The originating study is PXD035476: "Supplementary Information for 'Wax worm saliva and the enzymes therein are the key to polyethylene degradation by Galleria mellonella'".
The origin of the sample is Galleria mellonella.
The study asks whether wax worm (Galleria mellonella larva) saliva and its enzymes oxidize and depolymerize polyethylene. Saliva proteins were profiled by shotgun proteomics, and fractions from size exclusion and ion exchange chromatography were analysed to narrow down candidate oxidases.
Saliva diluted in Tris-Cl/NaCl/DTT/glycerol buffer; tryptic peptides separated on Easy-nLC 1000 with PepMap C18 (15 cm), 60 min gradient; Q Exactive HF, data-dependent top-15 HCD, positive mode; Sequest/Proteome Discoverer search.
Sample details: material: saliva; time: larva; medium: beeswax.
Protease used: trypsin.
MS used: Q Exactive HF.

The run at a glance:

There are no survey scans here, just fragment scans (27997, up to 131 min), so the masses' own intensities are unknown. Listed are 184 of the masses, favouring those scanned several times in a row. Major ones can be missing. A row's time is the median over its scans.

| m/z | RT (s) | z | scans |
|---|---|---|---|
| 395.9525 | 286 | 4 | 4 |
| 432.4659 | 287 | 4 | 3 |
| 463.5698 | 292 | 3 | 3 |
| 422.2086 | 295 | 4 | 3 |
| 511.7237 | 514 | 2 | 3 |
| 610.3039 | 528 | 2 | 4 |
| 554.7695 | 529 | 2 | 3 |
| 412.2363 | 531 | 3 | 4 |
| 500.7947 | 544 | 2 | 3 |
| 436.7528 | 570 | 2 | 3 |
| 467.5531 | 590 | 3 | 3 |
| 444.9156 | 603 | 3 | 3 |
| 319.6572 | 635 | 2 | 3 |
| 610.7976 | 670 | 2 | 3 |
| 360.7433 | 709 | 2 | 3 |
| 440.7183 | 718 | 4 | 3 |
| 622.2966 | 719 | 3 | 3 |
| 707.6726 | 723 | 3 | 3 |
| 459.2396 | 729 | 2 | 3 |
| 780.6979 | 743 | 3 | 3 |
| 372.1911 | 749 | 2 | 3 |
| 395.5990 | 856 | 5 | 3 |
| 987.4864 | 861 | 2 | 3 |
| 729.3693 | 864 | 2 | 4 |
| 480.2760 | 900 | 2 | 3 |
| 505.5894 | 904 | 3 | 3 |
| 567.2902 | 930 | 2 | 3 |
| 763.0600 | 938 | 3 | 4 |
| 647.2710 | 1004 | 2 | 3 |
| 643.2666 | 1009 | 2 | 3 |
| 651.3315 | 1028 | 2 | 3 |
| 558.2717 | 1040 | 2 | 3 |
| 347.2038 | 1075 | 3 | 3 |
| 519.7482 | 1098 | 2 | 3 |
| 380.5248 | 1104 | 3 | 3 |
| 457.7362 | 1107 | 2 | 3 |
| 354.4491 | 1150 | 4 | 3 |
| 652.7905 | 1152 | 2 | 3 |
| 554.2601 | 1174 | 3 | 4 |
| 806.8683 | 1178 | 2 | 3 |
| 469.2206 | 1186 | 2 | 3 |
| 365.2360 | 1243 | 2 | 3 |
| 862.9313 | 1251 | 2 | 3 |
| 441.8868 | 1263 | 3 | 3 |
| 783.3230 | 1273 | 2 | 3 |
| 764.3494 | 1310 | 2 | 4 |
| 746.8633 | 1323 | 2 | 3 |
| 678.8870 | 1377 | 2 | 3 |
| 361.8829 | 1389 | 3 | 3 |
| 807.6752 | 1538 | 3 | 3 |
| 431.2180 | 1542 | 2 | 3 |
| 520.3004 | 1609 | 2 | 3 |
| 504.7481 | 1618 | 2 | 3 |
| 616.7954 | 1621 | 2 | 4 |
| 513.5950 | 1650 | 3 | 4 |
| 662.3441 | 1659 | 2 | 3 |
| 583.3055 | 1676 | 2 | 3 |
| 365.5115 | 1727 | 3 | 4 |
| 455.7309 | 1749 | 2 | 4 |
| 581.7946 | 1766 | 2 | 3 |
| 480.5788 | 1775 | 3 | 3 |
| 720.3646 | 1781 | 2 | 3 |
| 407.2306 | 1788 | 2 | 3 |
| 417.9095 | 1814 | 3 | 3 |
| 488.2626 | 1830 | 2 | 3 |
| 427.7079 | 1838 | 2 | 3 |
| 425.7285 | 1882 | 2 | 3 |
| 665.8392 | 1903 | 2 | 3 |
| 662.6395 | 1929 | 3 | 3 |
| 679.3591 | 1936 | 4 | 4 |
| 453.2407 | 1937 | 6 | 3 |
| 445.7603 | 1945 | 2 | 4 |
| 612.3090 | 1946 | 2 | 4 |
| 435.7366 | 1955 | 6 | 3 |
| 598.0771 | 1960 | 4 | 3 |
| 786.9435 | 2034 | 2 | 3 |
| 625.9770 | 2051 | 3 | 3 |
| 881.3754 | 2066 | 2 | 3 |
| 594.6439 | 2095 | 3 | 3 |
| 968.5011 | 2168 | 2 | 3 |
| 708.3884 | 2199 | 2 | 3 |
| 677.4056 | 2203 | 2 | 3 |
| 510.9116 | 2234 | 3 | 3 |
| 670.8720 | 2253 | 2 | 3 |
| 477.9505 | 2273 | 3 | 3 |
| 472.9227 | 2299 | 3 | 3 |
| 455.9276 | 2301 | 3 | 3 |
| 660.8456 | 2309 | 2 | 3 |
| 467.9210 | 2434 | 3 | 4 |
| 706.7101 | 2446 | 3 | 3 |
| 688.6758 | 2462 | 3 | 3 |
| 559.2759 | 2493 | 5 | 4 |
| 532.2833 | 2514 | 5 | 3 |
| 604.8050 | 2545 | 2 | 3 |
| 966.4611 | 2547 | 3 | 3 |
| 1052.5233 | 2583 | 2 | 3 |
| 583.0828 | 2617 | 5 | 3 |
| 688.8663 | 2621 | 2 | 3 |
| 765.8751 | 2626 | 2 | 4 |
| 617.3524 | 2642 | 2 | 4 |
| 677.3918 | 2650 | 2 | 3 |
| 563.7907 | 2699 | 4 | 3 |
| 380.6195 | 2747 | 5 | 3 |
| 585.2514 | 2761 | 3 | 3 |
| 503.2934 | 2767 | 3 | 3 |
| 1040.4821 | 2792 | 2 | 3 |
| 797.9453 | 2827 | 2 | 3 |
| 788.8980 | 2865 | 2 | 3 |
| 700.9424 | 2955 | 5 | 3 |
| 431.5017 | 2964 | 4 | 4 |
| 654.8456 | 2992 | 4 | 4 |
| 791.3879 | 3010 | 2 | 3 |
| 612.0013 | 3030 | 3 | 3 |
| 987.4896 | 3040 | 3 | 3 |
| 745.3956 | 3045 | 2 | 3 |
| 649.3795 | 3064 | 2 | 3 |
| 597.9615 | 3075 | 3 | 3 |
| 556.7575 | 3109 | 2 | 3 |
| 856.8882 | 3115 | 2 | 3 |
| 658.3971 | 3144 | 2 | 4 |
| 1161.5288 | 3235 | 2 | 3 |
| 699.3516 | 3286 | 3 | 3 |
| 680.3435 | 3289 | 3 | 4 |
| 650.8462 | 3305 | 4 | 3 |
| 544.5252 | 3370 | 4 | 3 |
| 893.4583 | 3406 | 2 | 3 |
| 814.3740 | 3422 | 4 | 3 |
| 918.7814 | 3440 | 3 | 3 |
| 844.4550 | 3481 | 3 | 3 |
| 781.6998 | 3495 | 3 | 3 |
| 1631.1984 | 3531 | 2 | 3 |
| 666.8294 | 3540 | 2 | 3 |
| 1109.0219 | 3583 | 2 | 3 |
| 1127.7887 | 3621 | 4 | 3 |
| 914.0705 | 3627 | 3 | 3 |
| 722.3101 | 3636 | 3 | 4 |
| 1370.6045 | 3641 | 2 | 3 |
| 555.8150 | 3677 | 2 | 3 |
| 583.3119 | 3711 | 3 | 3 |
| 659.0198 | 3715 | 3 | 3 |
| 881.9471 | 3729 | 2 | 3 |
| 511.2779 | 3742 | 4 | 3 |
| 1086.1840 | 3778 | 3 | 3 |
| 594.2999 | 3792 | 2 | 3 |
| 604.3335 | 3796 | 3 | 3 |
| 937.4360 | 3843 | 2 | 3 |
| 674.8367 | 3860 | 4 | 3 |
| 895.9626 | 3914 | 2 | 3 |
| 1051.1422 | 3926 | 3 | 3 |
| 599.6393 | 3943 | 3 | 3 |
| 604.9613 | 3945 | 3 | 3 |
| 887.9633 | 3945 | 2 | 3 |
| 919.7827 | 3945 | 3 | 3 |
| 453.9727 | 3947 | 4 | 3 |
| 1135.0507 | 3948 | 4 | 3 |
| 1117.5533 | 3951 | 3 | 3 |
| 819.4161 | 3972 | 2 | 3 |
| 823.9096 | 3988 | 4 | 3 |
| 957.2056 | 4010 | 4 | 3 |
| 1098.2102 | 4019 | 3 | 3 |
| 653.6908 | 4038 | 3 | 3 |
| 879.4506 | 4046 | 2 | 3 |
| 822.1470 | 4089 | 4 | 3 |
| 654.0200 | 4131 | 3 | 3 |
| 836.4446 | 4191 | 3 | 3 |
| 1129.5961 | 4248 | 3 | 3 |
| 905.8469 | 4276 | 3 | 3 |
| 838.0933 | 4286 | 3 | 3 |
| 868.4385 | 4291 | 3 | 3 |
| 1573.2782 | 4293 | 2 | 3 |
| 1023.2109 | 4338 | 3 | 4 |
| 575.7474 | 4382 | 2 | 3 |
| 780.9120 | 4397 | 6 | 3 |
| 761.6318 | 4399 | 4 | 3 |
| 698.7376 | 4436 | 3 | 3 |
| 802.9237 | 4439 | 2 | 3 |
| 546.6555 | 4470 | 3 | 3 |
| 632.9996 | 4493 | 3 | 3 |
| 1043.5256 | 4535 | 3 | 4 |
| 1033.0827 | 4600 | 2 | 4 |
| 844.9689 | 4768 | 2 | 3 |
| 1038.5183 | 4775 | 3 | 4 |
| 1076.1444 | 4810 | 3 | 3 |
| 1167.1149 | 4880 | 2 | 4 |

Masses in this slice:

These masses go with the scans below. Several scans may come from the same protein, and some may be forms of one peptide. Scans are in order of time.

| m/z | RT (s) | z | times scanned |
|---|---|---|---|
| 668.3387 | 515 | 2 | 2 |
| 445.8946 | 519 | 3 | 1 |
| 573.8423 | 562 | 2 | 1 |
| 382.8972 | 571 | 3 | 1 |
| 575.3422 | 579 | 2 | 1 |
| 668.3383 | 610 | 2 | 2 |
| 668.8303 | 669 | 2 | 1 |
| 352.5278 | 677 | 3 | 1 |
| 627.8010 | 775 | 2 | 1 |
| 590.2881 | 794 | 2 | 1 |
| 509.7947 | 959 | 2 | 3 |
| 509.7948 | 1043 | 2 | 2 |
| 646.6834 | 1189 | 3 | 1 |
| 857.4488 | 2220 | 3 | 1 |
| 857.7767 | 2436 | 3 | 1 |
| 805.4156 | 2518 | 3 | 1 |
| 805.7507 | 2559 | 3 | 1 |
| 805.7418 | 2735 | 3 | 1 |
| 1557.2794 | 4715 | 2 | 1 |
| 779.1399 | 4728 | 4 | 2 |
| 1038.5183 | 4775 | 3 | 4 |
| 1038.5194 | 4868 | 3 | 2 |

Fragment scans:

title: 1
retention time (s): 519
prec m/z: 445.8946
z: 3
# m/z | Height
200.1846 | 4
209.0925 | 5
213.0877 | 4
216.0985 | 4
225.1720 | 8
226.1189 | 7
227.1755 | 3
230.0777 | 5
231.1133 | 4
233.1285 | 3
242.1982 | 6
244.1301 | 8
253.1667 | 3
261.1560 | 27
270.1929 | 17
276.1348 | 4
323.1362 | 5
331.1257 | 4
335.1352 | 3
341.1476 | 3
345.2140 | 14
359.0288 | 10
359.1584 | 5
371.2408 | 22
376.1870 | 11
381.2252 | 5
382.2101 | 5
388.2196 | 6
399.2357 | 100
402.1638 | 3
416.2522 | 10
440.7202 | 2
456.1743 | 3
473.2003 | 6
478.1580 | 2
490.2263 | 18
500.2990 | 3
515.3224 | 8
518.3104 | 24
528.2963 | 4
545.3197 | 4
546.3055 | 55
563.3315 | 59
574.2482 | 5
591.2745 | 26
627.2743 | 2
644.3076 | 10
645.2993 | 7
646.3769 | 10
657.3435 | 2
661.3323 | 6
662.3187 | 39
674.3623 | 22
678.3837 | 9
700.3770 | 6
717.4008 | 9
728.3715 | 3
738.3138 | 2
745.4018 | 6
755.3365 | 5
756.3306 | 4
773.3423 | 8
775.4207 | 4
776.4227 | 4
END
Fragment assignments:
y2 +NK: 261.1560
y3 +D: 376.1870
y4 +N: 490.2263
y5 +T: 591.2745
b2 +RL: 270.1929
b3 +E: 399.2357
b4 +F: 546.3055
b5 +Q: 674.3623
b6 +A: 745.4018
y2-NH3: 244.1301
y3-NH3: 359.1584
y4-NH3: 473.2003
y5-NH3: 574.2482
y6-H2O: 644.3076
y7-NH3: 773.3423
b2-NH3: 253.1667
b3-H2O: 381.2252
b3-NH3: 382.2101
b4-H2O: 528.2963
b6-NH3: 728.3715
a2: 242.1982
a3: 371.2408
a4: 518.3104
a6: 717.4008
int(TN): 216.0985
int(ND): 230.0777
int(FQ): 276.1348
int(TND): 331.1257
int(ATND): 402.1638
Leading candidate: RLEFQATNDNK (confident)

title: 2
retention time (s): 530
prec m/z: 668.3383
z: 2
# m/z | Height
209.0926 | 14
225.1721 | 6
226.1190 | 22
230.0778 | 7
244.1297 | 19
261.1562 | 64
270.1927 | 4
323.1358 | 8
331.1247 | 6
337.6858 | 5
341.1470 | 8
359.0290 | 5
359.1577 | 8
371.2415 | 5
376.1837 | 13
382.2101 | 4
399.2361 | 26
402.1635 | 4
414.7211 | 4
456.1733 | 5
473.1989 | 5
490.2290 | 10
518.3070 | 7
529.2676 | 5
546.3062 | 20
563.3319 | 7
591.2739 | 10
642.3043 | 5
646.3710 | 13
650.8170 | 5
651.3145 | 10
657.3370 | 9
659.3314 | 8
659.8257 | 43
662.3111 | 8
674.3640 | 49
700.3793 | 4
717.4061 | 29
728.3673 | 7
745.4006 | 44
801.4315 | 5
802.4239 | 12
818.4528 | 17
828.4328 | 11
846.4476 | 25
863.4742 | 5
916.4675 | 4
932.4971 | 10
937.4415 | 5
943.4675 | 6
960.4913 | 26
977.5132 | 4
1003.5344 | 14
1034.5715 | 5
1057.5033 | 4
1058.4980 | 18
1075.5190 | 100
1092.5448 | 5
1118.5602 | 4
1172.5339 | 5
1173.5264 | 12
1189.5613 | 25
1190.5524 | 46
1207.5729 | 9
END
Same neutral mass as scan 1, at another charge and at about the same time. Recurring here: that scan's b3, b4, b5, b6, y2, y3, y4 and y5.
Fragment assignments:
y2 +NK: 261.1562
y3 +D: 376.1837
y4 +N: 490.2290
y5 +T: 591.2739
y6 +A: 662.3111
y8 +FQ: 937.4415
b2 +RL: 270.1927
b3 +E: 399.2361
b4 +F: 546.3062
b5 +Q: 674.3640
b5²⁺: 337.6858
b6 +A: 745.4006
b7 +T: 846.4476
b8 +N: 960.4913
b9 +D: 1075.5190
b10 +N: 1189.5613
y2-NH3: 244.1297
y3-NH3: 359.1577
y4-NH3: 473.1989
b3-NH3: 382.2101
b5-NH3: 657.3370
b6-NH3: 728.3673
b7-H2O: 828.4328
b7-H2O²⁺: 414.7211
b8-NH3: 943.4675
b9-H2O: 1057.5033
b9-NH3: 1058.4980
b10-NH3: 1172.5339
a3: 371.2415
a4: 518.3070
a5: 646.3710
a6: 717.4061
a7: 818.4528
a8: 932.4971
precursor-H2O²⁺: 659.3314
precursor-NH3²⁺: 659.8257
int(ND): 230.0778
int(TND): 331.1247
int(ATND): 402.1635
Leading candidate: RLEFQATNDNK (confident)

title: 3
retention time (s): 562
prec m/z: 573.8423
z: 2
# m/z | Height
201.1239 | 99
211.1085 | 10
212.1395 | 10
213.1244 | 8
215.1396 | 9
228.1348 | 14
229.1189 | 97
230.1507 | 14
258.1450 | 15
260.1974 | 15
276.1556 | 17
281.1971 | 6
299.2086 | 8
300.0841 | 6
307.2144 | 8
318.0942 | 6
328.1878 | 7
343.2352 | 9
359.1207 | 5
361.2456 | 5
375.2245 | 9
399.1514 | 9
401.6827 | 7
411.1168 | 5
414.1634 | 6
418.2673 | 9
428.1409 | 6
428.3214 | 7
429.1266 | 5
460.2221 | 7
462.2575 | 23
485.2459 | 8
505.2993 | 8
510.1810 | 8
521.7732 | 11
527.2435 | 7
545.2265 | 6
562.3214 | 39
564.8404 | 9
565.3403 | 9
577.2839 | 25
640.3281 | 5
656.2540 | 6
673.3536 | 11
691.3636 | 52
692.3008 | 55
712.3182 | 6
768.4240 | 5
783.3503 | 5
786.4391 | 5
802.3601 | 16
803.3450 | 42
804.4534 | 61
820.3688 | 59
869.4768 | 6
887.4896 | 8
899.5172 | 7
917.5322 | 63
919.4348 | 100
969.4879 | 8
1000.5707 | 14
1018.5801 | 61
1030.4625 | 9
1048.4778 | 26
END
Fragment assignments:
y2 +LK: 260.1974
y3 +T: 361.2456
y4 +G: 418.2673
y5 +S: 505.2993
y6 +G: 562.3214
y7 +E: 691.3636
y8 +I: 804.4534
y9 +I: 917.5322
y10 +T: 1018.5801
b2 +KT: 230.1507
b3 +I: 343.2352
b8: 786.4391
b9 +T: 887.4896
b10 +L: 1000.5707
y7-H2O: 673.3536
y9-H2O: 899.5172
b2-H2O: 212.1395
b2-NH3: 213.1244
b8-H2O: 768.4240
b9-H2O: 869.4768
precursor-H2O²⁺: 564.8404
precursor-H2O²⁺ 13C: 565.3403
Leading candidate: KTIIEGSGTLK (confident)
Further peaks fit a co-eluting peptide: VEVQDDSVEK (2+), giving b2 229.1189, y2 276.1556, b3 328.1878, y3 375.2245, y4 462.2575, y5 577.2839, y7 820.3688, y8 919.4348, y9 1048.4778

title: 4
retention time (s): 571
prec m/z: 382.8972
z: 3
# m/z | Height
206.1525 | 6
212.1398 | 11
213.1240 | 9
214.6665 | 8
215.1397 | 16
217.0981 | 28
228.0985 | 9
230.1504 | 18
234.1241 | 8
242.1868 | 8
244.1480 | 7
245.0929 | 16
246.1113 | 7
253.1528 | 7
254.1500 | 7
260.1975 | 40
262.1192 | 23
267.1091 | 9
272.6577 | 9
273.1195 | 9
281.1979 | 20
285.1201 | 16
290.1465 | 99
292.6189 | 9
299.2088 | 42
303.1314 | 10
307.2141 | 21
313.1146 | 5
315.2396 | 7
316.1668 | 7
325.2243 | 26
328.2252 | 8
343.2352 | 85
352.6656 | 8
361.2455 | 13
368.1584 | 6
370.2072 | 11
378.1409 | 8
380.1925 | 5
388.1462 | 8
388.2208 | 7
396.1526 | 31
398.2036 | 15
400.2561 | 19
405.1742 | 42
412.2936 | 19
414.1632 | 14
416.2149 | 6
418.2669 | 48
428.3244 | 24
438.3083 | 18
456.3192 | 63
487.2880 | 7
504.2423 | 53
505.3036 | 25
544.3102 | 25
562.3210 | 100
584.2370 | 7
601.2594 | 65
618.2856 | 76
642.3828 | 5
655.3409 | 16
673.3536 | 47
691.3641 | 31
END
The same neutral mass as scan 3, at another charge and at about the same time. Shared peaks include scan 3's b2, b3, y2, y3, y4, y5, y6 and y7.
Fragment assignments:
y2 +LK: 260.1975
y3 +T: 361.2455
y4 +G: 418.2669
y5 +S: 505.3036
y5²⁺: 253.1528
y6 +G: 562.3210
y7 +E: 691.3641
b2 +KT: 230.1504
b3 +I: 343.2352
b4 +I: 456.3192
b6 +EG: 642.3828
y2-H2O: 242.1868
y4-H2O: 400.2561
y5-H2O: 487.2880
y5-H2O²⁺: 244.1480
y6-H2O: 544.3102
y6-H2O²⁺: 272.6577
y7-H2O: 673.3536
b2-H2O: 212.1398
b2-NH3: 213.1240
b3-H2O: 325.2243
b4-H2O: 438.3083
a3: 315.2396
a4: 428.3244
int(TI): 215.1397
int(SGT-H2O): 228.0985
int(SGT): 246.1113
int(GSGT): 303.1314
int(TII): 328.2252
Leading candidate: KTIIEGSGTLK (confident)

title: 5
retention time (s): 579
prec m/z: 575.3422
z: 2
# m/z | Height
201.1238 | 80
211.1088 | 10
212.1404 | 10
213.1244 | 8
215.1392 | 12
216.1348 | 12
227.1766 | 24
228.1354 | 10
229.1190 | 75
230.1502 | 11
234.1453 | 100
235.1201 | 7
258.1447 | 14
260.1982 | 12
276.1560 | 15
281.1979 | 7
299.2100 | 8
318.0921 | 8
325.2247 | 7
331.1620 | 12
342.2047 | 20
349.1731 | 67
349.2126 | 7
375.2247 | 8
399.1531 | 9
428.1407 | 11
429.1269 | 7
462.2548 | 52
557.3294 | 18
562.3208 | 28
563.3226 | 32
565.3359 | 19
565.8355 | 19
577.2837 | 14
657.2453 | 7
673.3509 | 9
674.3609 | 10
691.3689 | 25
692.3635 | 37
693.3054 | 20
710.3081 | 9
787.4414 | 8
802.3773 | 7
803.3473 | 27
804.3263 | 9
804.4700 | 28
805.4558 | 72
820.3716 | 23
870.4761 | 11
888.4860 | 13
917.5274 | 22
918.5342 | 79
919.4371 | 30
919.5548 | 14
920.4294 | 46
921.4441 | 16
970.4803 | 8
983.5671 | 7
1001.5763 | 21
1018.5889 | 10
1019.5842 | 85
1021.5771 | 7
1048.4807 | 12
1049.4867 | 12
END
Fragment assignments:
y2 +LK: 260.1982
y6: 562.3208
y7 +E: 691.3689
y9 +II: 917.5274
y10 +T: 1018.5889
b2 +KT: 230.1502
y7-H2O: 673.3509
b2-H2O: 212.1404
b2-NH3: 213.1244
b3-H2O: 325.2247
precursor-NH3²⁺: 565.3359
y6 13C: 563.3226
precursor-NH3²⁺ 13C: 565.8355
y9 13C: 918.5342
y10 13C: 1019.5842
Leading candidate: KTIIEGSGTLK at M+3 (likely)

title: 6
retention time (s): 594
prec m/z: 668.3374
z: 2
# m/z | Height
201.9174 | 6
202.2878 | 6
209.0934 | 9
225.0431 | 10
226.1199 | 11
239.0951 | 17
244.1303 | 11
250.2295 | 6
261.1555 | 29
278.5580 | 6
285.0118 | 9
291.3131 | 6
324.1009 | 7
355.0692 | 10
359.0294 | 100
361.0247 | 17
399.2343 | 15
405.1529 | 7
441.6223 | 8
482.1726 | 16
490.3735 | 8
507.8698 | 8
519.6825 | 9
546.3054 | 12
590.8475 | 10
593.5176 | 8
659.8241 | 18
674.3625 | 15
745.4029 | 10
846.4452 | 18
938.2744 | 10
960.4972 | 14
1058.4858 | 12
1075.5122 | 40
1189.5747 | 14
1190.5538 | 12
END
Same neutral mass as scan 1, in a different charge state. The peaks in common include that scan's b3, b4, b5, b6 and y2.
Fragment assignments:
y2 +NK: 261.1555
b3 +RLE: 399.2343
b4 +F: 546.3054
b5 +Q: 674.3625
b6 +A: 745.4029
b7 +T: 846.4452
b8 +N: 960.4972
b9 +D: 1075.5122
b10 +N: 1189.5747
y2-NH3: 244.1303
b9-NH3: 1058.4858
precursor-NH3²⁺: 659.8241
Leading candidate: RLEFQATNDNK (confident)

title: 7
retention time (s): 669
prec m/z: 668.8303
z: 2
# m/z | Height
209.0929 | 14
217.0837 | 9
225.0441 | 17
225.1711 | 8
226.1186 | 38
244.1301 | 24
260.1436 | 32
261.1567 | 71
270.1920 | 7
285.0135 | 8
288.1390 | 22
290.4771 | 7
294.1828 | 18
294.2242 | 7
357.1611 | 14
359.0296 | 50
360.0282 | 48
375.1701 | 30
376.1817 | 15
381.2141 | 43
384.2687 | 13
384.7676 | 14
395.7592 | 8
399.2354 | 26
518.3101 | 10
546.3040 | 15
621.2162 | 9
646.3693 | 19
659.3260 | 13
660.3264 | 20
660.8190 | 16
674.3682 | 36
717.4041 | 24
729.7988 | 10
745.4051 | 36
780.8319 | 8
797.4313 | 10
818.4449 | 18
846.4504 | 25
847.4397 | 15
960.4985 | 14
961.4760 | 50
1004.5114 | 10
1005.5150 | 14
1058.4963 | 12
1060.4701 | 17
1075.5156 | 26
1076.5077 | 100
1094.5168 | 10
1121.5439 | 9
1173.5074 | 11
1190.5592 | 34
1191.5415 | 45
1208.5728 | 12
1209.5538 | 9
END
Compared with scan 2, this peptide measures about 0.98 Da heavier. The peaks in common include that scan's b2, b3, b4, b5, b6, b7, y2 and y3. Moved by the same mass: scan 2's b8 to 961.4760, b9 to 1076.5077, b10 to 1190.5592.
Fragment assignments:
y2 +NK: 261.1567
y3 +D: 376.1817
b2 +RL: 270.1920
b3 +E: 399.2354
b4 +F: 546.3040
b5 +Q: 674.3682
b6 +A: 745.4051
b7 +T: 846.4504
b8 +N(deam): 961.4760
b9 +D: 1076.5077
b10 +N: 1190.5592
y2-NH3: 244.1301
b9-H2O: 1058.4963
b10-NH3: 1173.5074
a4: 518.3101
a5: 646.3693
a6: 717.4041
precursor-NH3²⁺: 660.3264
int(TN(deam)): 217.0837
Leading candidate: RLEFQATN(deam)DNK (confident)

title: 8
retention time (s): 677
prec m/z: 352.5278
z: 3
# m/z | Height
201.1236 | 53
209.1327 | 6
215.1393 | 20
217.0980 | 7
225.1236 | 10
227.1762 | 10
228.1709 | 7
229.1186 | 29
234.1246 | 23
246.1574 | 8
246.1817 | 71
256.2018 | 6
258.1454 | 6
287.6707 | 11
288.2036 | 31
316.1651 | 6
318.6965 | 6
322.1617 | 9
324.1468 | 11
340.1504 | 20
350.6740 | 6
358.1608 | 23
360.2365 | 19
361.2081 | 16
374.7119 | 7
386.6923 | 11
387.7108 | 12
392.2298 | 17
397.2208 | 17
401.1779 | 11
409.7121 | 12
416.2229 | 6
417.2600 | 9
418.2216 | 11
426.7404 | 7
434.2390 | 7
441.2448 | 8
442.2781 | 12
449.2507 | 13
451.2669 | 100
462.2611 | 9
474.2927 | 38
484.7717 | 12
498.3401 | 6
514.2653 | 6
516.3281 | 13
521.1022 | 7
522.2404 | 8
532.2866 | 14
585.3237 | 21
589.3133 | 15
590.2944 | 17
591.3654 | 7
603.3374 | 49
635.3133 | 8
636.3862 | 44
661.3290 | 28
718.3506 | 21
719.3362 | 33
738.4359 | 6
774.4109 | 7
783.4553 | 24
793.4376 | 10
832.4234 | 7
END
Fragment assignments:
y2 +IR: 288.2036
y3 +Y: 451.2669
y4 +K(cam): 636.3862
y4²⁺: 318.6965
y5 +F: 783.4553
y5²⁺: 392.2298
y6²⁺ +N: 449.2507
y7²⁺ +A: 484.7717
y3-NH3: 434.2390
Leading candidate: SANFK(cam)YIR (probable)

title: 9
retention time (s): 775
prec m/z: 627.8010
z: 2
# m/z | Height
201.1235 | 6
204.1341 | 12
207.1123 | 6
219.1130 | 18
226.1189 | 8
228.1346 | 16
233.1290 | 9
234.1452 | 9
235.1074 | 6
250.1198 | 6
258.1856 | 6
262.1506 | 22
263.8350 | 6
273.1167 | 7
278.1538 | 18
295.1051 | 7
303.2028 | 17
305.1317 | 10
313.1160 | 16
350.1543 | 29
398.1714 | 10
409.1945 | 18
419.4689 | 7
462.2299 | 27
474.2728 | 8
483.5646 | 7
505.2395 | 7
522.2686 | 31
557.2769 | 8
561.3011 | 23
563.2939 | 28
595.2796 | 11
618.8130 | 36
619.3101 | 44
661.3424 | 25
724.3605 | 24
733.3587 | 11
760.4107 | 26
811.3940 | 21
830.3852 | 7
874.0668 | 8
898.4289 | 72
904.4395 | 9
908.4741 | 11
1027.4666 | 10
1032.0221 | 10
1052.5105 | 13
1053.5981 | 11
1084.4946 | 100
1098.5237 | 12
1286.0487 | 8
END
Fragment assignments:
y2 +SR: 262.1506
y4 +AE: 462.2299
y5 +V: 561.3011
y6 +Y: 724.3605
y7 +S: 811.3940
y8 +S: 898.4289
y9 +E: 1027.4666
y10 +G: 1084.4946
b3 +AVG: 228.1346
y9-H2O²⁺: 505.2395
Leading candidate: AVGESSYVAESR (confident)

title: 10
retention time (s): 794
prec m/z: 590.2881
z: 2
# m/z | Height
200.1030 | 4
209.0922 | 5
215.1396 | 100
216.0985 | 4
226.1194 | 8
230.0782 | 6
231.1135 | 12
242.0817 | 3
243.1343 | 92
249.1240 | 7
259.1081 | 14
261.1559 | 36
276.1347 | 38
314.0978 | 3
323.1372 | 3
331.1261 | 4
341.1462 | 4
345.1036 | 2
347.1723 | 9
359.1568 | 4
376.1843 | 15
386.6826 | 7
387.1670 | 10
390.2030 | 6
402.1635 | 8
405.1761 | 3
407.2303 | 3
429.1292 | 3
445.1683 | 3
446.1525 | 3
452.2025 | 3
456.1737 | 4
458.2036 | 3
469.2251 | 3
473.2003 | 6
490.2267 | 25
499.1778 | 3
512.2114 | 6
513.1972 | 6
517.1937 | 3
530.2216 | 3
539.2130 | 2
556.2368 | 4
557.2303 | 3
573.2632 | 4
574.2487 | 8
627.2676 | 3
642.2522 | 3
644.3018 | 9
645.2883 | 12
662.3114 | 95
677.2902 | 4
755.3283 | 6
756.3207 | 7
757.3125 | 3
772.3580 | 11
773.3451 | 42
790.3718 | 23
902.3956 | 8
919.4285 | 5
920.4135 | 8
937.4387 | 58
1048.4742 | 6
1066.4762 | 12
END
Compared with scan 6, the neutral mass is about 156.10 Da lighter. Shared peaks include scan 6's y2. Shifted by that mass: that scan's b3 to 243.1343 (b2 here), b4 to 390.2030 (b3 here).
Fragment assignments:
y2 +NK: 261.1559
y3 +D: 376.1843
y4 +N: 490.2267
y6 +AT: 662.3114
y7 +Q: 790.3718
y8 +F: 937.4387
y8²⁺: 469.2251
y9 +E: 1066.4762
b2 +LE: 243.1343
b3 +F: 390.2030
y3-NH3: 359.1568
y4-NH3: 473.2003
y5-H2O: 573.2632
y5-NH3: 574.2487
y6-H2O: 644.3018
y6-NH3: 645.2883
y7-H2O: 772.3580
y7-NH3: 773.3451
y7-H2O²⁺: 386.6826
y8-NH3: 920.4135
y9-H2O: 1048.4742
b8-NH3: 902.3956
a2: 215.1396
int(QA): 200.1030
int(TN): 216.0985
int(ND): 230.0782
int(FQ): 276.1347
int(TND): 331.1261
int(FQA): 347.1723
int(EFQ-H2O): 387.1670
int(ATND): 402.1635
int(EFQ): 405.1761
int(TNDN): 445.1683
Leading candidate: LEFQATNDNK (confident)

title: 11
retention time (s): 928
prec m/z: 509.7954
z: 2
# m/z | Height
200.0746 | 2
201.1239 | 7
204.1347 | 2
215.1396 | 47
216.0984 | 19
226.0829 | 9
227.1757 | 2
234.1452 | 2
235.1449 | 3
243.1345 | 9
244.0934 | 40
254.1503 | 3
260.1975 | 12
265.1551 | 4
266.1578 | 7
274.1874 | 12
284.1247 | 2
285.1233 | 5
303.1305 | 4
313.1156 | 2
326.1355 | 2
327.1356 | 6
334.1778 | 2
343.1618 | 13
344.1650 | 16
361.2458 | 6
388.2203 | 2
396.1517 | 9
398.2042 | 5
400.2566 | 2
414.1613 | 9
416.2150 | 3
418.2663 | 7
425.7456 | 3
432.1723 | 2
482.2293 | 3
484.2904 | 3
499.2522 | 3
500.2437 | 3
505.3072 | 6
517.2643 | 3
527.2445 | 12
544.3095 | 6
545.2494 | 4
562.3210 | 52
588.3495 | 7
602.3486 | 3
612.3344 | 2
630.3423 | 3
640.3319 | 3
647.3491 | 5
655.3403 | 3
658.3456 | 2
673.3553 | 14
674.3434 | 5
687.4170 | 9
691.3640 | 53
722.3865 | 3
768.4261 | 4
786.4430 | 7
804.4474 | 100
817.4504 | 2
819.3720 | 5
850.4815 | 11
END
Relative to scan 4, this peptide measures about 128.09 Da lighter. Shared peaks include that scan's y2, y3, y4, y6 and y7. Shifted by that mass: that scan's b3 to 215.1396 (b2 here).
Fragment assignments:
y2 +LK: 260.1975
y3 +T: 361.2458
y4 +G: 418.2663
y6 +GS: 562.3210
y7 +E: 691.3640
y8 +I: 804.4474
b2 +TI: 215.1396
b7: 658.3456
y4-H2O: 400.2566
y6-H2O: 544.3095
y7-H2O: 673.3553
y7-NH3: 674.3434
y8-H2O: 786.4430
b7-H2O: 640.3319
int(II): 227.1757
int(IE): 243.1345
int(GSGT): 303.1305
Leading candidate: TIIEGSGTLK (confident)

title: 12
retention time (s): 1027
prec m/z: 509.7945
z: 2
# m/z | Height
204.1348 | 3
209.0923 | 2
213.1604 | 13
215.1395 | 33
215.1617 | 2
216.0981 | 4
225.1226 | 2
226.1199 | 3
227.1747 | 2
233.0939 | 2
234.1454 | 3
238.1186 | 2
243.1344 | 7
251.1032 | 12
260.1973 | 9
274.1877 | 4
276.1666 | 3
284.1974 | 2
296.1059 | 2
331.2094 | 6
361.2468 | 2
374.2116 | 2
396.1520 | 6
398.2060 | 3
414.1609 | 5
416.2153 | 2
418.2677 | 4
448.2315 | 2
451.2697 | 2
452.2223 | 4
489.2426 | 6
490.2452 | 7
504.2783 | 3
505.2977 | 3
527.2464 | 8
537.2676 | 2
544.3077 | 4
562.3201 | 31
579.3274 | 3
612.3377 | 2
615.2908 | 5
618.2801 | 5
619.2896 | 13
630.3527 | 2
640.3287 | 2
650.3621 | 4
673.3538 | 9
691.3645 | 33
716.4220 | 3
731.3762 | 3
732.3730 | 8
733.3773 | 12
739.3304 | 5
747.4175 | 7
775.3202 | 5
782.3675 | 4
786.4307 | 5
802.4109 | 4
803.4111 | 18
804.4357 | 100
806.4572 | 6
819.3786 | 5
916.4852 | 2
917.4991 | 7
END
The same precursor as scan 11, but 2 min later. The peaks in common include scan 11's b2, y2, y3, y4, y6 and y7.
Fragment assignments:
y2 +LK: 260.1973
y3 +T: 361.2468
y4 +G: 418.2677
y5 +S: 505.2977
y6 +G: 562.3201
y7 +E: 691.3645
b2 +TI: 215.1395
y6-H2O: 544.3077
y7-H2O: 673.3538
y8-H2O: 786.4307
b7-H2O: 640.3287
int(IE-H2O): 225.1226
int(II): 227.1747
int(IE): 243.1344
Leading candidate: TIIEGSGTLK (confident)

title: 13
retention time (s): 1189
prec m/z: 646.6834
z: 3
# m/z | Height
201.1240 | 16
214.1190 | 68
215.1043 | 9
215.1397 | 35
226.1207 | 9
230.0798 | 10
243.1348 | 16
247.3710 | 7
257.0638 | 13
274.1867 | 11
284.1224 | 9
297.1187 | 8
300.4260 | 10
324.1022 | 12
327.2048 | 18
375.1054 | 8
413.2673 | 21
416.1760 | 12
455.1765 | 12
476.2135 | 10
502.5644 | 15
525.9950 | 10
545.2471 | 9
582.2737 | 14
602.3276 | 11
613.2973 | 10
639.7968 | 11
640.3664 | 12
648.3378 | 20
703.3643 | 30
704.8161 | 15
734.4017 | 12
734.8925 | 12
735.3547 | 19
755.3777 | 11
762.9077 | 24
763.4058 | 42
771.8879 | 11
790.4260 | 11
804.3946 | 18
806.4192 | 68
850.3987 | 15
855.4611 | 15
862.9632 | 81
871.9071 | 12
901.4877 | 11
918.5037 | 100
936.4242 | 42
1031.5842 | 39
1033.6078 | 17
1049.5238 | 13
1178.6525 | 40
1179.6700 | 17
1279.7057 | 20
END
Fragment assignments:
y5: 703.3643
y7 +SK: 918.5037
y8 +I: 1031.5842
y9 +F: 1178.6525
y10 +T: 1279.7057
y10²⁺: 640.3664
y12²⁺ +ST: 734.4017
y13²⁺ +G: 762.9077
y14²⁺ +S: 806.4192
y15²⁺ +L: 862.9632
b2 +NV: 214.1190
b3 +L: 327.2048
y7-NH3: 901.4877
int(LS): 201.1240
y13²⁺ 13C: 763.4058
Leading candidate: NVLSGSTTFISKQENK(cam)K (possible) / NVLSGSTTFISKQE(cam)NKK (unlikely)
Positional isomers that this scan does not fully resolve.

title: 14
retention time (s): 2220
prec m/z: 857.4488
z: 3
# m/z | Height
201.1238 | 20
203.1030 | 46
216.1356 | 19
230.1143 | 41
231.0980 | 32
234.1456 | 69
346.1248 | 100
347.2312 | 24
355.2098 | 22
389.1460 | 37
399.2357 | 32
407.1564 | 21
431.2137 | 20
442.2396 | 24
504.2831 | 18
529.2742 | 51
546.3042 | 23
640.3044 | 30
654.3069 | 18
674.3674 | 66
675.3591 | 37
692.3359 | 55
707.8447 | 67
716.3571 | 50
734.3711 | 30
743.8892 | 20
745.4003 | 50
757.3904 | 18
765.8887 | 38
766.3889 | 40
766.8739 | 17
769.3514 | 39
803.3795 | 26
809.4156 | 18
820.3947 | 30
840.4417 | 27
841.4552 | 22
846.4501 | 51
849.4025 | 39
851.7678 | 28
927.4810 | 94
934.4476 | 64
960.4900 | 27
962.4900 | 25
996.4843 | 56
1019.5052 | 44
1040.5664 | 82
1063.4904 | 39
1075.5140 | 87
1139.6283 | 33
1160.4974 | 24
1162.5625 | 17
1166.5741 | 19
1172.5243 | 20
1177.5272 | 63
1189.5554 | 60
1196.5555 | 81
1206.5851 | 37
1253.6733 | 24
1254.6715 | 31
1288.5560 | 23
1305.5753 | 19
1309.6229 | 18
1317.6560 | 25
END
Relative to scan 2, the neutral mass is about 1234.66 Da heavier. Recurring here: that scan's b3, b4, b5, b6, b7, b8, b9 and b10.
Fragment assignments:
y2 +SK: 234.1456
y3 +I: 347.2312
y8: 840.4417
y9 +S: 927.4810
y10 +L: 1040.5664
y11 +V: 1139.6283
y12 +N: 1253.6733
b3 +RLE: 399.2357
b4 +F: 546.3042
b5 +Q: 674.3674
b6 +A: 745.4003
b7 +T: 846.4501
b8 +N: 960.4900
b9 +D: 1075.5140
b10 +N: 1189.5554
b11 +K: 1317.6560
b12²⁺ +N: 716.3571
b13²⁺ +V: 765.8887
y2-H2O: 216.1356
y7-NH3: 766.3889
b4-NH3: 529.2742
b10-NH3: 1172.5243
b12-NH3²⁺: 707.8447
precursor-NH3³⁺: 851.7678
int(LS): 201.1238
int(TT): 203.1030
y12 13C: 1254.6715
Leading candidate: RLEFQATNDNKNVLSGSTTFISK (confident)
Further peaks fit a co-eluting peptide: TEDIKFDIGFTQNENQYSSHAK (3+), giving b2 231.0980, b3 346.1248, y3 355.2098, y4 442.2396, y6 692.3359, b6 734.3711, y7 820.3947, b7 849.4025, b8 962.4900, b9 1019.5052, b10 1166.5741, y10 1177.5272, y11 1305.5753

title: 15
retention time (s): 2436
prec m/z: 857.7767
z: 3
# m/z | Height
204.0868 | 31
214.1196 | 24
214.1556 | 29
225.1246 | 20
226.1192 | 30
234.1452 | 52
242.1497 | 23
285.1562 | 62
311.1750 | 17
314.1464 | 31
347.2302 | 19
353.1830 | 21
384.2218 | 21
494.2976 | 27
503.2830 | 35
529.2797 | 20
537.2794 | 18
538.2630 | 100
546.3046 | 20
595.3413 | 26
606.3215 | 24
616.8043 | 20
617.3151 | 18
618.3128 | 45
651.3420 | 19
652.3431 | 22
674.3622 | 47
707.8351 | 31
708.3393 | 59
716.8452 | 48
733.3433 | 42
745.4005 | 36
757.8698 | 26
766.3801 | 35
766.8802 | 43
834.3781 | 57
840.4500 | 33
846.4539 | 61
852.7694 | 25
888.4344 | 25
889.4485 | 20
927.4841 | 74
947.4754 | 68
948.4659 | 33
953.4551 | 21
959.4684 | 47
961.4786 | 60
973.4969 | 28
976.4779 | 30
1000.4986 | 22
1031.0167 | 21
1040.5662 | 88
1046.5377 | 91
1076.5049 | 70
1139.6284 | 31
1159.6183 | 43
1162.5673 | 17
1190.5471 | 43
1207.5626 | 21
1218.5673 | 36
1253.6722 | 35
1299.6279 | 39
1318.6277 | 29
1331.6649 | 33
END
Compared with scan 14, the neutral mass is about 0.98 Da heavier. The peaks in common include that scan's b7, y2, y3, y8, y9, y10, y11 and y12. Shifted by that mass, divided by the ion's charge: scan 14's b8 to 961.4786, b9 to 1076.5049, b10 to 1190.5471, b11 to 1318.6277, b12²⁺ to 716.8452.
Fragment assignments:
y2 +SK: 234.1452
y3 +I: 347.2302
y4 +F: 494.2976
y5 +T: 595.3413
y8 +GST: 840.4500
y9 +S: 927.4841
y10 +L: 1040.5662
y11 +V: 1139.6284
y12 +N: 1253.6722
b4: 546.3046
b5 +Q: 674.3622
b6 +A: 745.4005
b7 +T: 846.4539
b8 +N(deam): 961.4786
b9 +D: 1076.5049
b10 +N: 1190.5471
b11 +K: 1318.6277
b12²⁺ +N: 716.8452
b13²⁺ +V: 766.3801
b4-NH3: 529.2797
b12-H2O²⁺: 707.8351
b12-NH3²⁺: 708.3393
b13-NH3²⁺: 757.8698
int(NV): 214.1196
b13²⁺ 13C: 766.8802
Leading candidate: RLEFQATN(deam)DNKNVLSGSTTFISK (confident)

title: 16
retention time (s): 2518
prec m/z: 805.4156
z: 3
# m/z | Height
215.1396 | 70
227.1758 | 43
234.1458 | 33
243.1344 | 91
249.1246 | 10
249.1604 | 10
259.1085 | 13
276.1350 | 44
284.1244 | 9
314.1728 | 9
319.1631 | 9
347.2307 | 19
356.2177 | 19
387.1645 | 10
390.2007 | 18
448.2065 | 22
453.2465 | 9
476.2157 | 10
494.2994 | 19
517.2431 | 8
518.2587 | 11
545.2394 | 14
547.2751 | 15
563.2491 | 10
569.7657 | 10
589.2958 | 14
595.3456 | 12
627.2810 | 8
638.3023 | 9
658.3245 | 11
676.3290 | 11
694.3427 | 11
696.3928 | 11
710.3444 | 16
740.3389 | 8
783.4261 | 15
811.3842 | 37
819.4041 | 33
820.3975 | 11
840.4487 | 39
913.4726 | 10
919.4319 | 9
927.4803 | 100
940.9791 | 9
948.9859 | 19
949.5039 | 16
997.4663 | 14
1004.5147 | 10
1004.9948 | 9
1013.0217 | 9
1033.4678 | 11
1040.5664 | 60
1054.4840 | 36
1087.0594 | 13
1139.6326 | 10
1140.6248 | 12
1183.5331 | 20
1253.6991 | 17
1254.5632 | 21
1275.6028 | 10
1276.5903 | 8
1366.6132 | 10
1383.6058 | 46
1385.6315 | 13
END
Relative to scan 14, the neutral mass is about 156.10 Da lighter. Recurring here: that scan's y2, y3, y8, y9, y10 and y11. Shifted by that mass: that scan's b3 to 243.1344 (b2 here), b4 to 390.2007 (b3 here), b5 to 518.2587 (b4 here), b6 to 589.2958 (b5 here), b10 to 1033.4678 (b9 here).
Fragment assignments:
y2 +SK: 234.1458
y3 +I: 347.2307
y4 +F: 494.2994
y5 +T: 595.3456
y6 +T: 696.3928
y7 +S: 783.4261
y8 +G: 840.4487
y9 +S: 927.4803
y10 +L: 1040.5664
y11 +V: 1139.6326
y17²⁺: 913.4726
y18²⁺ +A: 948.9859
y19²⁺ +Q: 1013.0217
b2 +LE: 243.1344
b3 +F: 390.2007
b4 +Q: 518.2587
b5 +A: 589.2958
b9: 1033.4678
b11 +KN: 1275.6028
b11²⁺: 638.3023
y19-NH3²⁺: 1004.5147
a2: 215.1396
int(TF): 249.1246
int(FQ): 276.1350
int(EFQA): 476.2157
Leading candidate: LEFQATNDNKNVLSGSTTFISK (confident)
Further peaks fit a co-eluting peptide: IIEAEGWTYVEGDK (2+), giving b2 227.1758, y3 319.1631, b3 356.2177, y4 448.2065, y5 547.2751, y7 811.3842, y8 997.4663, y9 1054.4840, y10 1183.5331, y11 1254.5632, y12 1383.6058

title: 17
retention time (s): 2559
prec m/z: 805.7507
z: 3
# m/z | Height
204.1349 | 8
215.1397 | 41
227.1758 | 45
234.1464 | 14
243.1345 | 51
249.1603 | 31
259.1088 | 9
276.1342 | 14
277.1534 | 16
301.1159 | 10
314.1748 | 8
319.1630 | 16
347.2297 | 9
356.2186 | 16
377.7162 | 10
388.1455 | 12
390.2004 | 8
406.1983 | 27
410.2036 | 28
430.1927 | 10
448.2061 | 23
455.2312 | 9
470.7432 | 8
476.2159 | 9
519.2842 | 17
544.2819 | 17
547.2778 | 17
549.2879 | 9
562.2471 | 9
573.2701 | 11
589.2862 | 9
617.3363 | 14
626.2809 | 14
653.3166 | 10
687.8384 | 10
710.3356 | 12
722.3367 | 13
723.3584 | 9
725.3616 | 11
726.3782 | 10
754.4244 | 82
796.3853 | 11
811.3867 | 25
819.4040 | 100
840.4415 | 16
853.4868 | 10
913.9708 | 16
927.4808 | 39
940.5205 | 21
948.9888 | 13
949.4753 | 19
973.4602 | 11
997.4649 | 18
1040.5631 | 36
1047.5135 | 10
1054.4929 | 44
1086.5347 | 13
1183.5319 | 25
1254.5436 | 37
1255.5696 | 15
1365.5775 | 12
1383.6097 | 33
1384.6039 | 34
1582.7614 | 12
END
Fragment assignments:
y2 +SK: 234.1464
y3 +I: 347.2297
y8: 840.4415
y9 +S: 927.4808
y10 +L: 1040.5631
y18²⁺: 948.9888
b2 +LE: 243.1345
b3 +F: 390.2004
b12²⁺: 687.8384
a2: 215.1397
int(EFQA): 476.2159
Leading candidate: LEFQATNDNKNVLSGSTTFISK at M+1 (probable)

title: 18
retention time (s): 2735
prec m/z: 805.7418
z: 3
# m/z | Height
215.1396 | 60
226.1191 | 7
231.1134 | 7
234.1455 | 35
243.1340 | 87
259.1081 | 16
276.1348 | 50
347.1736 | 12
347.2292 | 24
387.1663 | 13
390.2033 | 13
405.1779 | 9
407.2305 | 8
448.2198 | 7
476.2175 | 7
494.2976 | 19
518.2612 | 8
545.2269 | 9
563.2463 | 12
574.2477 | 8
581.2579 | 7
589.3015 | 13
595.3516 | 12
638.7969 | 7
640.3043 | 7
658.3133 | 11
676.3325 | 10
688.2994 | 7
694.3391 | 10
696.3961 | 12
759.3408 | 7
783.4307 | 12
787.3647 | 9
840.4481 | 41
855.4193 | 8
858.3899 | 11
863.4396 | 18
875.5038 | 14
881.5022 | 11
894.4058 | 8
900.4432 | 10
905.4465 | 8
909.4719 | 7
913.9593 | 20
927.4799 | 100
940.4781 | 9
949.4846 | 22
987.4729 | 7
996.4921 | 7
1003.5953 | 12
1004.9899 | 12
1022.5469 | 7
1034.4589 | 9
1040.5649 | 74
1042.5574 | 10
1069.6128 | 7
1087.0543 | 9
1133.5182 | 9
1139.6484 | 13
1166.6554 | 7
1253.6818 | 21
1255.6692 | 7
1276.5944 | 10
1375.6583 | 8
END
Compared with scan 16, the neutral mass is about 0.98 Da heavier. The peaks in common include scan 16's y4, y5, y6, y7, y8, y9, y10 and y11. Shifted by that mass, divided by the ion's charge: scan 16's b9 to 1034.4589, b11 to 1276.5944, b11²⁺ to 638.7969, y17²⁺ to 913.9593, y18²⁺ to 949.4846.
Fragment assignments:
y2 +SK: 234.1455
y3 +I: 347.2292
y4 +F: 494.2976
y5 +T: 595.3516
y6 +T: 696.3961
y7 +S: 783.4307
y8 +G: 840.4481
y9 +S: 927.4799
y10 +L: 1040.5649
y11 +V: 1139.6484
y12 +N: 1253.6818
y16²⁺: 863.4396
y17²⁺ +T: 913.9593
y18²⁺ +A: 949.4846
y20²⁺ +FQ: 1087.0543
b2 +LE: 243.1340
b3 +F: 390.2033
b4 +Q: 518.2612
b5 +A: 589.3015
b9: 1034.4589
b11 +KN: 1276.5944
b11²⁺: 638.7969
b12 +V: 1375.6583
y9-H2O: 909.4719
y10-H2O: 1022.5469
y17-NH3²⁺: 905.4465
y18-H2O²⁺: 940.4781
y19-NH3²⁺: 1004.9899
b7-H2O: 787.3647
a2: 215.1396
int(FQ): 276.1348
int(FQA): 347.1736
int(EFQ-H2O): 387.1663
int(EFQ): 405.1779
int(FQAT): 448.2198
int(EFQA): 476.2175
Leading candidate: LEFQATN(deam)DNKNVLSGSTTFISK (possible) / LEFQATNDN(deam)KNVLSGSTTFISK (unlikely)
Positional isomers that this scan does not fully resolve.

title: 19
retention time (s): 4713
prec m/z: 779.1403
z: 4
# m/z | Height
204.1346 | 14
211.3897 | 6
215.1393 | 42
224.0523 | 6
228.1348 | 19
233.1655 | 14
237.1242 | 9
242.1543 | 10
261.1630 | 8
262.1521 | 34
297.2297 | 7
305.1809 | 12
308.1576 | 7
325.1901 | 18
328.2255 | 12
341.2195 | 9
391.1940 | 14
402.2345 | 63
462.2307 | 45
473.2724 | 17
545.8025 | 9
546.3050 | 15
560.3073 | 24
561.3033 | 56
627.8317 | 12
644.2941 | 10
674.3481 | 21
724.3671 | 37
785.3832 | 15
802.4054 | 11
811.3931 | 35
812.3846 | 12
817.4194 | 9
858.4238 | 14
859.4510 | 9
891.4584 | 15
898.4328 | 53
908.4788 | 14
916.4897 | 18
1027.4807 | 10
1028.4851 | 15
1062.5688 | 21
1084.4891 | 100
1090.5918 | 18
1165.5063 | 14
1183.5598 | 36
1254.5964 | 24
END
Compared with scan 9, the neutral mass is about 1858.94 Da heavier. The peaks in common include scan 9's y2, y4, y5, y6, y7, y8, y9 and y10.
Fragment assignments:
y2 +SR: 262.1521
y3 +E: 391.1940
y4 +A: 462.2307
y5 +V: 561.3033
y6 +Y: 724.3671
y7 +S: 811.3931
y8 +S: 898.4328
y9 +E: 1027.4807
y10 +G: 1084.4891
y11 +V: 1183.5598
y12 +A: 1254.5964
b2 +TI: 215.1393
b3 +L: 328.2255
b8: 858.4238
int(LN): 228.1348
int(LNL): 341.2195
Leading candidate: TILTEGNEQGVETFLNLAVGESSYVAESR (confident)
Further peaks fit a co-eluting peptide: NPLLNVDAAVTYFLQNSAPTGK (3+), giving y2 204.1346, y3 305.1809, b3 325.1901, y4 402.2345, y5 473.2724, y6 560.3073, y7 674.3481, y8 802.4054

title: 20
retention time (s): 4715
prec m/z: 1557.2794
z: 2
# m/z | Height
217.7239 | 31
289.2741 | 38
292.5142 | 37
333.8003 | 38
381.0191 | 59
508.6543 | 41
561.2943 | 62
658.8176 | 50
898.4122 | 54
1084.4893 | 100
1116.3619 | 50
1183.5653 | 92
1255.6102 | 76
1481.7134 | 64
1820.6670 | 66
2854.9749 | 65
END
The same neutral mass as scan 19, in a different charge state and at about the same time. Recurring here: that scan's y5, y8, y10 and y11.
Fragment assignments:
y5: 561.2943
y8 +SSY: 898.4122
y10 +GE: 1084.4893
y11 +V: 1183.5653
y14 +NLA: 1481.7134
Leading candidate: TILTEGNEQGVETFLNLAVGESSYVAESR (possible)

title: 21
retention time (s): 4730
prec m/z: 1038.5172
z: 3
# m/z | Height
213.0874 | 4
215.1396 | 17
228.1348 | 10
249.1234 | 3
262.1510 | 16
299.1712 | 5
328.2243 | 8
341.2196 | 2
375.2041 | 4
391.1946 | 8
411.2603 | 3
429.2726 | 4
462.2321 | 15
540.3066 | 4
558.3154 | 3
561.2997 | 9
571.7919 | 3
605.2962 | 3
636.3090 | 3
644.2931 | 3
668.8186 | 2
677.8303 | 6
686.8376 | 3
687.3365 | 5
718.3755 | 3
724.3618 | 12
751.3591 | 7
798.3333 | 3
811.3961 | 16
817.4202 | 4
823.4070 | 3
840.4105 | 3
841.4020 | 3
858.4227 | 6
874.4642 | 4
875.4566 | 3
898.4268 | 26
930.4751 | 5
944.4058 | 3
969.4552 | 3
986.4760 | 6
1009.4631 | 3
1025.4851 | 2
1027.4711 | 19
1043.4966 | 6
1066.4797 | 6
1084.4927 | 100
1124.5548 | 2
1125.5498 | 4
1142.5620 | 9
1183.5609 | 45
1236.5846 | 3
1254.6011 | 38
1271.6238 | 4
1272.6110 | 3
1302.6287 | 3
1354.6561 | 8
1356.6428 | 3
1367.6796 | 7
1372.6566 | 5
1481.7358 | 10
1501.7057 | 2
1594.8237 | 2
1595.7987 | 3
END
Same neutral mass as scan 19, at another charge and at about the same time. The peaks in common include that scan's y5, y6, y7, y8, y9, y10, y11 and y12.
Fragment assignments:
y2 +SR: 262.1510
y3 +E: 391.1946
y4 +A: 462.2321
y5 +V: 561.2997
y6 +Y: 724.3618
y7 +S: 811.3961
y8 +S: 898.4268
y9 +E: 1027.4711
y10 +G: 1084.4927
y11 +V: 1183.5609
y12 +A: 1254.6011
y13 +L: 1367.6796
y14 +N: 1481.7358
y15 +L: 1594.8237
b2 +TI: 215.1396
b3 +L: 328.2243
b4 +T: 429.2726
b5 +E: 558.3154
b8 +GNE: 858.4227
b9 +Q: 986.4760
b10 +G: 1043.4966
b11 +V: 1142.5620
b12 +E: 1271.6238
b13 +T: 1372.6566
y9-H2O: 1009.4631
y10-H2O: 1066.4797
y12-H2O: 1236.5846
b4-H2O: 411.2603
b5-H2O: 540.3066
b8-H2O: 840.4105
b8-NH3: 841.4020
b9-NH3: 969.4552
b10-H2O: 1025.4851
b11-H2O: 1124.5548
b11-NH3: 1125.5498
b13-H2O: 1354.6561
b14-H2O: 1501.7057
int(LN): 228.1348
int(TF): 249.1234
int(NLA): 299.1712
int(LNL): 341.2196
int(FLN): 375.2041
Leading candidate: TILTEGNEQGVETFLNLAVGESSYVAESR (confident)

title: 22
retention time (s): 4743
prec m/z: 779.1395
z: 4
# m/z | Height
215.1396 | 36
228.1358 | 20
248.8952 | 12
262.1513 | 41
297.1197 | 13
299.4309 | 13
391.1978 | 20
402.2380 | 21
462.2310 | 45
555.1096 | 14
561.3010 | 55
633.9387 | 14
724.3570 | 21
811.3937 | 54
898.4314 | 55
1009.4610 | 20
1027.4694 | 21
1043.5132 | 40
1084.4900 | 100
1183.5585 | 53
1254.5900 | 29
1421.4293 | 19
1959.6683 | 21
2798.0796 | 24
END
Same neutral mass as scan 21, at another charge and at about the same time. Shared peaks include scan 21's y5, y6, y7, y8, y9, y10, y11 and y12.
Fragment assignments:
y2 +SR: 262.1513
y3 +E: 391.1978
y4 +A: 462.2310
y5 +V: 561.3010
y6 +Y: 724.3570
y7 +S: 811.3937
y8 +S: 898.4314
y9 +E: 1027.4694
y10 +G: 1084.4900
y11 +V: 1183.5585
y12 +A: 1254.5900
b2 +TI: 215.1396
b10: 1043.5132
y9-H2O: 1009.4610
int(LN): 228.1358
Leading candidate: TILTEGNEQGVETFLNLAVGESSYVAESR (probable)

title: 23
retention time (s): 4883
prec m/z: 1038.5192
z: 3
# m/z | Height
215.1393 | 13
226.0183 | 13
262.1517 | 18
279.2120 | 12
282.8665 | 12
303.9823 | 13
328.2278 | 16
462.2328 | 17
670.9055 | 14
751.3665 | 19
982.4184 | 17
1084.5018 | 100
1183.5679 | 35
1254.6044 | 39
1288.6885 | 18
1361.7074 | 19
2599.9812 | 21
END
The same neutral mass as scan 19, at another charge, but 3 min later. Shared peaks include scan 19's b2, b3, y2, y4, y10, y11 and y12.
Fragment assignments:
y2 +SR: 262.1517
y4 +AE: 462.2328
y10: 1084.5018
y11 +V: 1183.5679
y12 +A: 1254.6044
b2 +TI: 215.1393
b3 +L: 328.2278
Leading candidate: TILTEGNEQGVETFLNLAVGESSYVAESR (probable)

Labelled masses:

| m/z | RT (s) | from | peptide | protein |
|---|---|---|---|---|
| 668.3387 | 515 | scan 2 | RLEFQATNDNK | Apolipophorin isoform X1 (A0A6J1X726) |
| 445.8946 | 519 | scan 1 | RLEFQATNDNK | Apolipophorin isoform X1 (A0A6J1X726) |
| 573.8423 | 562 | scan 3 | KTIIEGSGTLK | Apolipophorin isoform X1 (A0A6J1X726) |
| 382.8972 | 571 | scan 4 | KTIIEGSGTLK | Apolipophorin isoform X1 (A0A6J1X726) |
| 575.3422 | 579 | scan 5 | KTIIEGSGTLK at M+3 (uncertain) | Apolipophorin isoform X1 (A0A6J1X726), if the peptide is right |
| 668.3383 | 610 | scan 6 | RLEFQATNDNK | Apolipophorin isoform X1 (A0A6J1X726) |
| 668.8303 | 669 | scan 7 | RLEFQATN(deam)DNK | Apolipophorin isoform X1 (A0A6J1X726) |
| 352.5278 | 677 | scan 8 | SANFK(cam)YIR | Apolipophorin isoform X1 (A0A6J1X726) |
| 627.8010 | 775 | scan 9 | AVGESSYVAESR | Apolipophorin isoform X1 (A0A6J1X726) |
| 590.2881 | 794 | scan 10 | LEFQATNDNK | Apolipophorin isoform X1 (A0A6J1X726) |
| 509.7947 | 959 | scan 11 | TIIEGSGTLK | Apolipophorin isoform X1 (A0A6J1X726) |
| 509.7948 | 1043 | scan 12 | TIIEGSGTLK | Apolipophorin isoform X1 (A0A6J1X726) |
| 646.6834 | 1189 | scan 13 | NVLSGSTTFISKQENK(cam)K (only a guess) | Apolipophorin isoform X1 (A0A6J1X726), if the peptide is right |
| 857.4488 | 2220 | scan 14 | RLEFQATNDNKNVLSGSTTFISK | Apolipophorin isoform X1 (A0A6J1X726) |
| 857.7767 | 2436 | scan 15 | RLEFQATN(deam)DNKNVLSGSTTFISK | Apolipophorin isoform X1 (A0A6J1X726) |
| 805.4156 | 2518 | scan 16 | LEFQATNDNKNVLSGSTTFISK | Apolipophorin isoform X1 (A0A6J1X726) |
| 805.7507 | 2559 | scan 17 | LEFQATNDNKNVLSGSTTFISK at M+1 | Apolipophorin isoform X1 (A0A6J1X726) |
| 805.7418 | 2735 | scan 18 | LEFQATN(deam)DNKNVLSGSTTFISK (site uncertain) | Apolipophorin isoform X1 (A0A6J1X726) |
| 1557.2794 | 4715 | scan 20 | TILTEGNEQGVETFLNLAVGESSYVAESR (uncertain) | Apolipophorin isoform X1 (A0A6J1X726), if the peptide is right |
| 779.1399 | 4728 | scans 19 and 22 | TILTEGNEQGVETFLNLAVGESSYVAESR | Apolipophorin isoform X1 (A0A6J1X726) |
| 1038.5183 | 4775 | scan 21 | TILTEGNEQGVETFLNLAVGESSYVAESR | Apolipophorin isoform X1 (A0A6J1X726) |
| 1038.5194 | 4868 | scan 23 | TILTEGNEQGVETFLNLAVGESSYVAESR | Apolipophorin isoform X1 (A0A6J1X726) |

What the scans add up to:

- Scans 1, 2, 3, 4, 6, 7, 8, 9, 10, 11, 12, 14, 15, 16, 17, 18, 19, 21, 22 and 23: 9 peptides of Apolipophorin isoform X1 (LOC113521068, A0A6J1X726). These scans cover residues 1959-1981, 1986-1996 and 2003-2039 of its 3305 residues. Scans 5, 13 and 20 may belong here too.